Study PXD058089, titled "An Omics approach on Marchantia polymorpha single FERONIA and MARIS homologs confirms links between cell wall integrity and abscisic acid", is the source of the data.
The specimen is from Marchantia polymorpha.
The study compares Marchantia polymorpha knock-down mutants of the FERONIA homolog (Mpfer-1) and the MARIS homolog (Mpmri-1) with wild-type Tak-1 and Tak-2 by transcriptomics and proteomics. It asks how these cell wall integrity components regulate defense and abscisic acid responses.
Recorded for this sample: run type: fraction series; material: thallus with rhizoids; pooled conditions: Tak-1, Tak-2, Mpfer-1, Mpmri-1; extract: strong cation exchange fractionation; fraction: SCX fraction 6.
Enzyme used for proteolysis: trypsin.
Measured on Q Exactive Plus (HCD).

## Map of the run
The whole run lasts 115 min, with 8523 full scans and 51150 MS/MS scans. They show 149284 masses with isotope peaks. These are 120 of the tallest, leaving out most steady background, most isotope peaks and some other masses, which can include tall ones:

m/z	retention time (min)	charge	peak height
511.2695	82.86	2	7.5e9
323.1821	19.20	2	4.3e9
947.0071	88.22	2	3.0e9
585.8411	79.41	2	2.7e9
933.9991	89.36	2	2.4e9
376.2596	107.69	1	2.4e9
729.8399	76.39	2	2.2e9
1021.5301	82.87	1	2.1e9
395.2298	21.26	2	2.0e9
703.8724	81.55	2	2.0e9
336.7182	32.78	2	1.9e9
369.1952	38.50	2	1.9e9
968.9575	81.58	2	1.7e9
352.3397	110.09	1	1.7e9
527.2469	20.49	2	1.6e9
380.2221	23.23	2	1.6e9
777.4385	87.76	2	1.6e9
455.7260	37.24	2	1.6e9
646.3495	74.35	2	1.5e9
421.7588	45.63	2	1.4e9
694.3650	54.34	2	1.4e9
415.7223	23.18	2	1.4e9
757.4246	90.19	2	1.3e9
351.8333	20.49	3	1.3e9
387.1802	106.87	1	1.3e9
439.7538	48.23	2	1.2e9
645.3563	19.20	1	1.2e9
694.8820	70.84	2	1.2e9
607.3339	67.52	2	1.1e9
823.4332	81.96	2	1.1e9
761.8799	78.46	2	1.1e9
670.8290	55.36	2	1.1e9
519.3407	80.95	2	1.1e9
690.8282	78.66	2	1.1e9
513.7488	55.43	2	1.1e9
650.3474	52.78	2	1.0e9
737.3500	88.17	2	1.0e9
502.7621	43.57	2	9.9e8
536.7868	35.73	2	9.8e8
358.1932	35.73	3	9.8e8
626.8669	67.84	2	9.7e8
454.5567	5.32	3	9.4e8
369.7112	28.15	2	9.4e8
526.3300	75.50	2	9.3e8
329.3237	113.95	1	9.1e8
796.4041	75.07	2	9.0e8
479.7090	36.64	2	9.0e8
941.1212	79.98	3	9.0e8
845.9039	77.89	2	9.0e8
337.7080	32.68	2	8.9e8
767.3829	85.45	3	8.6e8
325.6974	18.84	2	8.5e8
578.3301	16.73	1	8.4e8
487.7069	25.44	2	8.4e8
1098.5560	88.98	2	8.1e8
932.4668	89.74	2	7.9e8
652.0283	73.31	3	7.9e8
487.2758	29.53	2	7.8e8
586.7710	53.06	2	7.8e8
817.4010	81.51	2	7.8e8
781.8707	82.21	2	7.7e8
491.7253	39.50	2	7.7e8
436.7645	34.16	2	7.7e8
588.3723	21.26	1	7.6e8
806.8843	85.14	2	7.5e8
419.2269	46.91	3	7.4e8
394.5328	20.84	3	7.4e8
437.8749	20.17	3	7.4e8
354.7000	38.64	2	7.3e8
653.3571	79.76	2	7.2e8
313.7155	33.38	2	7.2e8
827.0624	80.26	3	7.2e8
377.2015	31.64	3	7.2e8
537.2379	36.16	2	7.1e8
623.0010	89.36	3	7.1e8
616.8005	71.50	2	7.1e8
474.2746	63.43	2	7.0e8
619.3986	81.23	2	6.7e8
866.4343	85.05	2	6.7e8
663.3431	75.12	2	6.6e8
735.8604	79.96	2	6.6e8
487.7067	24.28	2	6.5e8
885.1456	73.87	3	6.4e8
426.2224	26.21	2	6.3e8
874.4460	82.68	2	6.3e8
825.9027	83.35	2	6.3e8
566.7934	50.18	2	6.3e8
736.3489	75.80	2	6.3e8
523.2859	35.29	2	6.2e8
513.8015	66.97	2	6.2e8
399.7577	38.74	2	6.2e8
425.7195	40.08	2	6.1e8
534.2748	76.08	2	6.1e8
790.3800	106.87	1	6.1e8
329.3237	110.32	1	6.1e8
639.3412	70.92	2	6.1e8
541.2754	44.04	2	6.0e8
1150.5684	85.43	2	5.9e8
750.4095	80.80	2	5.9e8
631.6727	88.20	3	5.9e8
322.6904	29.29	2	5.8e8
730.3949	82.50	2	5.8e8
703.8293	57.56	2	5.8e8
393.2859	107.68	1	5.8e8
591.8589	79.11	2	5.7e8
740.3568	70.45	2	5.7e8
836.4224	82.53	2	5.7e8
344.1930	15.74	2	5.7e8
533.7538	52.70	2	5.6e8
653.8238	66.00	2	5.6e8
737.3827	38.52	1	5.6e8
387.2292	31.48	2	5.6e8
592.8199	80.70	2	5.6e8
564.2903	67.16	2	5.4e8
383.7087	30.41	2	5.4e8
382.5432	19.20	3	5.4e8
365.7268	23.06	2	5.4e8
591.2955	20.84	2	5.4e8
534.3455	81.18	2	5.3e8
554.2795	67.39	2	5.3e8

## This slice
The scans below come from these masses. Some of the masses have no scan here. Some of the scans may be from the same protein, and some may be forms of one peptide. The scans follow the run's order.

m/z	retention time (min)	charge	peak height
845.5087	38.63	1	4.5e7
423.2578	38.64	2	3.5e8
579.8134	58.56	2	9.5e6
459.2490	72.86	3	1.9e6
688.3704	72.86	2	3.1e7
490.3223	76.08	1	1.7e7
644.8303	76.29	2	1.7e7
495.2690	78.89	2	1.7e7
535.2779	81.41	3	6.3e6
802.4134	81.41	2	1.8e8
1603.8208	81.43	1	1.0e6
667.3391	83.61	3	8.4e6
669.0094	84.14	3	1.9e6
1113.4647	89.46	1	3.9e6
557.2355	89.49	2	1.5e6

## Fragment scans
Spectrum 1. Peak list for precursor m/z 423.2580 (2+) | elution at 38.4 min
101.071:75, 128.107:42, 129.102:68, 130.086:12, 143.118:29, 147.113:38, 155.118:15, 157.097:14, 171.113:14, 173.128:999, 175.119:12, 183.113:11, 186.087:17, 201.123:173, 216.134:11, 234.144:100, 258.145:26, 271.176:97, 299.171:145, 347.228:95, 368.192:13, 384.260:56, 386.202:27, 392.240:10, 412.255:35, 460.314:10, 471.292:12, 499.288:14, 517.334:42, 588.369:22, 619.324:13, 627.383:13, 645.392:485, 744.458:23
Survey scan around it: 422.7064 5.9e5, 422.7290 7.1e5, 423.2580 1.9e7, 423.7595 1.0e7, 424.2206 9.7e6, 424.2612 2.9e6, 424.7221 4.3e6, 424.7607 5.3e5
Best candidate: TVGAGIISK 0.99
Interpreted peaks: 147.113 -> y1; 234.144 -> y2; 347.228 -> y3; 460.314 -> y4; 517.334 -> y5; 588.369 -> y6; 645.392 -> y7; 744.458 -> y8; 201.123 -> b2; 258.145 -> b3; 386.202 -> b5; 499.288 -> b6; 129.102 -> y1-H2O; 130.086 -> y1-NH3; 216.134 -> y2-H2O; 627.383 -> y7-H2O; 183.113 -> b2-H2O; 368.192 -> b5-H2O; 173.128 -> a2; 471.292 -> a6; 143.118 -> internal-GI-CO; 157.097 -> internal-VG; 171.113 -> internal-GI; 186.087 -> internal-GAG; 299.171 -> internal-GAGI

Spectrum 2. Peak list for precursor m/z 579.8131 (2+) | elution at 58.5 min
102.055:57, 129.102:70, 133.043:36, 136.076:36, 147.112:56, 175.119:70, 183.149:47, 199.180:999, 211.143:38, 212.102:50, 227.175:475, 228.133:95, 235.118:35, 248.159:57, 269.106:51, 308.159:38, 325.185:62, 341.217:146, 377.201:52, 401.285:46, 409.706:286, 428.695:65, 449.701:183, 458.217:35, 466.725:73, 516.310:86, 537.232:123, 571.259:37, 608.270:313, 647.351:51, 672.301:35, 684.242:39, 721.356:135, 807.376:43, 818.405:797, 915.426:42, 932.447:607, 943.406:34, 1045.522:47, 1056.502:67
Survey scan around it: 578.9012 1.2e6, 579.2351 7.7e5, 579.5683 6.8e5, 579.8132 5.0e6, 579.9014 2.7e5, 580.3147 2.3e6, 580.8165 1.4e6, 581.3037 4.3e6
Best candidate: LINPIAC[Carbamidomethyl]ETK 0.99
Interpreted peaks: 147.112 -> y1; 248.159 -> y2; 377.201 -> y3; 537.232 -> y4; 608.270 -> y5; 721.356 -> y6; 818.405 -> y7; 409.706 -> y7++; 932.447 -> y8; 466.725 -> y8++; 1045.522 -> y9; 227.175 -> b2; 341.217 -> b3; 129.102 -> y1-H2O; 915.426 -> y8-NH3; 458.217 -> y8-NH3++; 199.180 -> a2; 183.149 -> internal-PI-CO; 211.143 -> internal-PI; 212.102 -> internal-NP; 228.133 -> internal-IN; 325.185 -> internal-INP; 672.301 -> internal-PIAC[Carbamidomethyl]ET; 102.055 -> imm(E); 133.043 -> imm(C(cam))

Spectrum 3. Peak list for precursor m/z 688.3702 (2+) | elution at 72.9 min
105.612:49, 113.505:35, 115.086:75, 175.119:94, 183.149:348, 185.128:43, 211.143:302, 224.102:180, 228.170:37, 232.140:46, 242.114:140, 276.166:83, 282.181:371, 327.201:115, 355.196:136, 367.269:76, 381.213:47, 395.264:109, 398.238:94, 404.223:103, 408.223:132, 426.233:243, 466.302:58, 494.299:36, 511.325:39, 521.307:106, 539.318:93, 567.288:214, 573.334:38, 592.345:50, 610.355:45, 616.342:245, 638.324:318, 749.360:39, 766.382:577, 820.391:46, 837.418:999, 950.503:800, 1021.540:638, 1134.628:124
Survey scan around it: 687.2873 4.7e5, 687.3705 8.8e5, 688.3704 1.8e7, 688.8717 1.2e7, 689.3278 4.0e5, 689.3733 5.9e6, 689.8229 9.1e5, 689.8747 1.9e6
Best candidate: GSPLALAQAYQTR 0.99
Interpreted peaks: 175.119 -> y1; 276.166 -> y2; 404.223 -> y3; 567.288 -> y4; 638.324 -> y5; 766.382 -> y6; 837.418 -> y7; 950.503 -> y8; 1021.540 -> y9; 1134.628 -> y10; 616.342 -> y11++; 242.114 -> b3; 355.196 -> b4; 426.233 -> b5; 539.318 -> b6; 610.355 -> b7; 749.360 -> y6-NH3; 820.391 -> y7-NH3; 224.102 -> b3-H2O; 408.223 -> b5-H2O; 521.307 -> b6-H2O; 592.345 -> b7-H2O; 327.201 -> a4; 398.238 -> a5; 511.325 -> a6; 183.149 -> internal-PL-CO; 185.128 -> internal-LA; 211.143 -> internal-PL; 282.181 -> internal-PLA; 395.264 -> internal-PLAL; 466.302 -> internal-PLALA

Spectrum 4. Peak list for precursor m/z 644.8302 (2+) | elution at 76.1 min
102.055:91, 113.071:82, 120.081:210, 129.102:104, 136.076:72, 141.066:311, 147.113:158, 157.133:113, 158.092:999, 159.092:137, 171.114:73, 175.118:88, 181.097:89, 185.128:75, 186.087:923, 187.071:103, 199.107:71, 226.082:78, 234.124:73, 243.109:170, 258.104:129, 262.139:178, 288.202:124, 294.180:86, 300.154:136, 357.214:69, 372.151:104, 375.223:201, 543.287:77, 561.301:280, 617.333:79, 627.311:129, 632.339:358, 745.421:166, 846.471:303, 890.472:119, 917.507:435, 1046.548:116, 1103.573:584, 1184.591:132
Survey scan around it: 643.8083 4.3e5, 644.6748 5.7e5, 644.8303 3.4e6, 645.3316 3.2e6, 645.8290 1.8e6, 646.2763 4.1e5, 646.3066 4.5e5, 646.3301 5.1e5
Best candidate: NAGEATIAWLDK 0.99
Interpreted peaks: 147.113 -> y1; 262.139 -> y2; 375.223 -> y3; 561.301 -> y4; 632.339 -> y5; 745.421 -> y6; 846.471 -> y7; 917.507 -> y8; 1046.548 -> y9; 1103.573 -> y10; 186.087 -> b2; 243.109 -> b3; 372.151 -> b4; 129.102 -> y1-H2O; 357.214 -> y3-H2O; 543.287 -> y4-H2O; 226.082 -> b3-NH3; 158.092 -> a2; 157.133 -> internal-IA-CO; 185.128 -> internal-IA; 187.071 -> internal-GE; 102.055 -> imm(E); 159.092 -> imm(W)

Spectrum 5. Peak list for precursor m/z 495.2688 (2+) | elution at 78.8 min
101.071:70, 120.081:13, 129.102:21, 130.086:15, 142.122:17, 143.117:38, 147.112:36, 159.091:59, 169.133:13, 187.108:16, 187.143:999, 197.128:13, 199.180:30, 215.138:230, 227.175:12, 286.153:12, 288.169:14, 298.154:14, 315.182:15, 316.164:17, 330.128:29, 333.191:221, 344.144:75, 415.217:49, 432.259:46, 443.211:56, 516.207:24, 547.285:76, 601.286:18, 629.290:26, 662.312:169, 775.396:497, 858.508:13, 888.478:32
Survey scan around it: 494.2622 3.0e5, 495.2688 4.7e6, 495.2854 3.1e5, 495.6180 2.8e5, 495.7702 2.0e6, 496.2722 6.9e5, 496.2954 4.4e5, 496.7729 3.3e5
Best candidate: TLIDDVWK 0.99
Interpreted peaks: 147.112 -> y1; 333.191 -> y2; 432.259 -> y3; 547.285 -> y4; 662.312 -> y5; 775.396 -> y6; 888.478 -> y7; 215.138 -> b2; 129.102 -> y1-H2O; 130.086 -> y1-NH3; 315.182 -> y2-H2O; 316.164 -> y2-NH3; 197.128 -> b2-H2O; 187.143 -> a2; 199.180 -> internal-LI-CO; 227.175 -> internal-LI; 286.153 -> internal-VW; 330.128 -> internal-DDV; 344.144 -> internal-IDD; 443.211 -> internal-IDDV; 516.207 -> internal-DDVW; 159.091 -> imm(W)

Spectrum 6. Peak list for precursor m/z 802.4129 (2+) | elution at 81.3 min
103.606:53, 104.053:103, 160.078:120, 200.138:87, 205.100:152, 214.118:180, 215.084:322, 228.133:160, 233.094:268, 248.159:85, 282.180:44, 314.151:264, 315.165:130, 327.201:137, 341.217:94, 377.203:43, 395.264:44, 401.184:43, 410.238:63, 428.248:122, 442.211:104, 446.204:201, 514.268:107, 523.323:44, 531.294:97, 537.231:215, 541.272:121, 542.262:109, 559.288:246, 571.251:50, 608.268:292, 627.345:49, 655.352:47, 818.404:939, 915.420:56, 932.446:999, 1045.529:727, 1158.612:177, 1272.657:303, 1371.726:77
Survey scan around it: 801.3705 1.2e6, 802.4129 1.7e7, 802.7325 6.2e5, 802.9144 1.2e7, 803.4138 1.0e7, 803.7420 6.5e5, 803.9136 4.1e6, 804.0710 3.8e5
Compared with scan 2, this peptide measures about 445.20 Da heavier. Recurring here: that scan's y2, y3, y4, y5, y7, y8 and y9.
Best candidate: MTVNLINPIAC[Carbamidomethyl]ETK 0.99
Interpreted peaks: 248.159 -> y2; 377.203 -> y3; 537.231 -> y4; 608.268 -> y5; 818.404 -> y7; 932.446 -> y8; 1045.529 -> y9; 1158.612 -> y10; 1272.657 -> y11; 1371.726 -> y12; 233.094 -> b2; 446.204 -> b4; 559.288 -> b5; 915.420 -> y8-NH3; 514.268 -> y9-H2O++; 215.084 -> b2-H2O; 314.151 -> b3-H2O; 542.262 -> b5-NH3; 655.352 -> b6-NH3; 205.100 -> a2; 531.294 -> a5; 200.138 -> internal-NL-CO; 214.118 -> internal-VN; 228.133 -> internal-NL; 282.180 -> internal-PIA; 315.165 -> internal-TVN; 327.201 -> internal-VNL; 341.217 -> internal-NLI; 428.248 -> internal-TVNL; 442.211 -> internal-PIAC[Carbamidomethyl]; 571.251 -> internal-PIAC[Carbamidomethyl]E; 104.053 -> imm(M)

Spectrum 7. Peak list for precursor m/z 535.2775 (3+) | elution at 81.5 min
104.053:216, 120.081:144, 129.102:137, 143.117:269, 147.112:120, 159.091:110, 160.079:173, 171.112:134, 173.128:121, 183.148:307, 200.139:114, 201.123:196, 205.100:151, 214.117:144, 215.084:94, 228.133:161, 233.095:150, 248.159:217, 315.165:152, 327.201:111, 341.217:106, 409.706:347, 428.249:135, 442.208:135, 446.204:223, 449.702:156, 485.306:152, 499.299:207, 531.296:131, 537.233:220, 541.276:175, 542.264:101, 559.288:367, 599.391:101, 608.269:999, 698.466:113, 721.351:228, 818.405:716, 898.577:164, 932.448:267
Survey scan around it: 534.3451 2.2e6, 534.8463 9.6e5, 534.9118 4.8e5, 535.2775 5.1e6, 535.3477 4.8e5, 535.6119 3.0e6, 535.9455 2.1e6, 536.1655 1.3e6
Same neutral mass as scan 6, in a different charge state and at about the same time. The peaks in common include scan 6's b2, b4, b5, y2, y4, y5, y7 and y8.
Best candidate: MTVNLINPIAC[Carbamidomethyl]ETK 0.99
Interpreted peaks: 147.112 -> y1; 248.159 -> y2; 537.233 -> y4; 608.269 -> y5; 721.351 -> y6; 818.405 -> y7; 409.706 -> y7++; 932.448 -> y8; 233.095 -> b2; 446.204 -> b4; 559.288 -> b5; 129.102 -> y1-H2O; 215.084 -> b2-H2O; 541.276 -> b5-H2O; 542.264 -> b5-NH3; 205.100 -> a2; 531.296 -> a5; 173.128 -> internal-TV-CO; 200.139 -> internal-NL-CO; 201.123 -> internal-TV; 214.117 -> internal-VN; 228.133 -> internal-NL; 315.165 -> internal-TVN; 327.201 -> internal-VNL; 341.217 -> internal-NLI; 428.249 -> internal-TVNL; 442.208 -> internal-PIAC[Carbamidomethyl]; 104.053 -> imm(M)

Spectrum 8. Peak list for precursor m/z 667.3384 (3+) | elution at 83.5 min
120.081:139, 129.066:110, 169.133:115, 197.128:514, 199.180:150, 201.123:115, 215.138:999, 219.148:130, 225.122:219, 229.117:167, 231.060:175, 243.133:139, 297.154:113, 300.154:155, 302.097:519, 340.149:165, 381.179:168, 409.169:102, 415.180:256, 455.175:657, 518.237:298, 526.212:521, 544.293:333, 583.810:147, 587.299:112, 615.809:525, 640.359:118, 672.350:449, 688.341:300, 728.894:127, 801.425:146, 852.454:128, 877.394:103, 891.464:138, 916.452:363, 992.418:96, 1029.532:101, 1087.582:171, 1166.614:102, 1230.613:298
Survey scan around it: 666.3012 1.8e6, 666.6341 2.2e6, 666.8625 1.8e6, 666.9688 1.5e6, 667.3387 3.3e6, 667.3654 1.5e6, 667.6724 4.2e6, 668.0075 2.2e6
Best candidate: EIDDALLGGSIDIAVHSM[Oxidation]K 0.99
Interpreted peaks: 381.179 -> y3; 518.237 -> y4; 688.341 -> y6; 801.425 -> y7; 916.452 -> y8; 1029.532 -> y9; 587.299 -> y11++; 1230.613 -> y12; 615.809 -> y12++; 672.350 -> y13++; 728.894 -> y14++; 243.133 -> b2; 300.154 -> y5-H2O++; 852.454 -> y8-CH4SO; 1166.614 -> y12-CH4SO; 583.810 -> y12-CH4SO++; 225.122 -> b2-H2O; 340.149 -> b3-H2O; 455.175 -> b4-H2O; 526.212 -> b5-H2O; 215.138 -> a2; 201.123 -> internal-SI; 229.117 -> internal-ID; 231.060 -> internal-DD; 302.097 -> internal-DDA; 415.180 -> internal-IDDA

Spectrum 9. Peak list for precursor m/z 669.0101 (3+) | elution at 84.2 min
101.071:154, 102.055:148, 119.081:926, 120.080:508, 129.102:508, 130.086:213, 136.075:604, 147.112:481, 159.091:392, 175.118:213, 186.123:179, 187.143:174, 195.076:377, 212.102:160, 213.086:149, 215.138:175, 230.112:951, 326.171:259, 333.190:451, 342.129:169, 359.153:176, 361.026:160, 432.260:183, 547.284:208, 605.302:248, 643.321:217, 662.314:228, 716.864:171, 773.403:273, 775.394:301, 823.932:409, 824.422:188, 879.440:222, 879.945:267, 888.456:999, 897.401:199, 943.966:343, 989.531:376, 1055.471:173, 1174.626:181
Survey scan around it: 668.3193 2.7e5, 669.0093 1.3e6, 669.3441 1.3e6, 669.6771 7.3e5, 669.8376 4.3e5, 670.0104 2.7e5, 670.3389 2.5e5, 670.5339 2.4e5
Relative to scan 5, this peptide measures about 1015.49 Da heavier. Recurring here: that scan's y1, y2, y3, y4, y5 and y6.
Best candidate: TQETLEEGKTLIDDVWK 0.99
Interpreted peaks: 147.112 -> y1; 333.190 -> y2; 432.260 -> y3; 547.284 -> y4; 662.314 -> y5; 775.394 -> y6; 989.531 -> y8; 1174.626 -> y10; 716.864 -> y12++; 773.403 -> y13++; 823.932 -> y14++; 888.456 -> y15++; 230.112 -> b2; 359.153 -> b3; 129.102 -> y1-H2O; 130.086 -> y1-NH3; 879.440 -> y15-H2O++; 879.945 -> y15-NH3++; 943.966 -> y16-NH3++; 212.102 -> b2-H2O; 213.086 -> b2-NH3; 342.129 -> b3-NH3; 186.123 -> internal-GK; 187.143 -> internal-TL-CO; 215.138 -> internal-TL; 101.071 -> imm(Q); 102.055 -> imm(E); 159.091 -> imm(W)

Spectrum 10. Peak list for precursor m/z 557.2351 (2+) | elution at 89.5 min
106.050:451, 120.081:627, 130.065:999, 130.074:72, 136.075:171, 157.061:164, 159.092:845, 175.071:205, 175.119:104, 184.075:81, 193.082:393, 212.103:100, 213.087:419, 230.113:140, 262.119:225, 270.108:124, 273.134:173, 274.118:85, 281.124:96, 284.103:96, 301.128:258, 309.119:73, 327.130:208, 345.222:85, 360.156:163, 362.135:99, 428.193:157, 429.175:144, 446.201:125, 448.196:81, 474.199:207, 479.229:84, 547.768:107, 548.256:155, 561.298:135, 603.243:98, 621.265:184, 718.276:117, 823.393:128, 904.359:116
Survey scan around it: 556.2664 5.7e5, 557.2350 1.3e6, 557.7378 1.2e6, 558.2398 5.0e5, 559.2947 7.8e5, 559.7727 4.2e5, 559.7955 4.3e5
Best candidate: GGPDFFNWSS 0.99
Interpreted peaks: 106.050 -> y1; 193.082 -> y2; 212.103 -> b3; 327.130 -> b4; 474.199 -> b5; 621.265 -> b6; 175.071 -> y2-H2O; 309.119 -> b4-H2O; 718.276 -> b7-NH3; 904.359 -> b8-NH3; 446.201 -> a5; 213.087 -> internal-PD; 262.119 -> internal-FN; 270.108 -> internal-GPD; 273.134 -> internal-NW-CO; 274.118 -> internal-WS; 301.128 -> internal-NW; 360.156 -> internal-PDF; 448.196 -> internal-FNW; 120.081 -> imm(F); 159.092 -> imm(W)

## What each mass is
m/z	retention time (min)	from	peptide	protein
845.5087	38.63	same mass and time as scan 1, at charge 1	TVGAGIISK	Elongation factor Tu (A0A176VVX8)
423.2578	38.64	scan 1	TVGAGIISK	Elongation factor Tu (A0A176VVX8)
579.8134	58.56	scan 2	LINPIAC[Carbamidomethyl]ETK	Elongation factor Tu (A0A176VVX8)
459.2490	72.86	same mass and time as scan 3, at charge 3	GSPLALAQAYQTR	Porphobilinogen deaminase, chloroplastic (A0A176WF11)
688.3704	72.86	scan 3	GSPLALAQAYQTR	Porphobilinogen deaminase, chloroplastic (A0A176WF11)
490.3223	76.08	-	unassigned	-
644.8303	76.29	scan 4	NAGEATIAWLDK	Succinate dehydrogenase [ubiquinone] flavoprotein subunit, mitochondrial (A0A176WLL3)
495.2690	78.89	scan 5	TLIDDVWK	Succinate dehydrogenase [ubiquinone] flavoprotein subunit, mitochondrial (A0A176WLL3)
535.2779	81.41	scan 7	MTVNLINPIAC[Carbamidomethyl]ETK	Elongation factor Tu (A0A176VVX8)
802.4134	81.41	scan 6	MTVNLINPIAC[Carbamidomethyl]ETK	Elongation factor Tu (A0A176VVX8)
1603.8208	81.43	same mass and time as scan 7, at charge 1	MTVNLINPIAC[Carbamidomethyl]ETK	Elongation factor Tu (A0A176VVX8)
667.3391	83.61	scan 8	EIDDALLGGSIDIAVHSM[Oxidation]K	Porphobilinogen deaminase, chloroplastic (A0A176WF11)
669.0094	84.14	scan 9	TQETLEEGKTLIDDVWK	Succinate dehydrogenase [ubiquinone] flavoprotein subunit, mitochondrial (A0A176WLL3)
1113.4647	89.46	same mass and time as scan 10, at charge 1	GGPDFFNWSS	Porphobilinogen deaminase, chloroplastic (A0A176WF11)
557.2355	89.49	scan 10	GGPDFFNWSS	Porphobilinogen deaminase, chloroplastic (A0A176WF11)

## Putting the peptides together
- Scans 1, 2, 6 and 7: 3 peptides of Elongation factor Tu (AXG93_1052s1180, A0A176VVX8). These scans cover residues 486-499 and 510-518 of its 521 residues.
- Scans 3, 8 and 10: 3 peptides of Porphobilinogen deaminase, chloroplastic (AXG93_3384s1810, A0A176WF11). These scans cover residues 102-114, 159-177 and 395-404 of its 404 residues.
- Scans 4, 5 and 9: 3 peptides of Succinate dehydrogenase [ubiquinone] flavoprotein subunit, mitochondrial (AXG93_4142s1350, A0A176WLL3). These scans cover residues 488-499 and 529-545 of its 645 residues.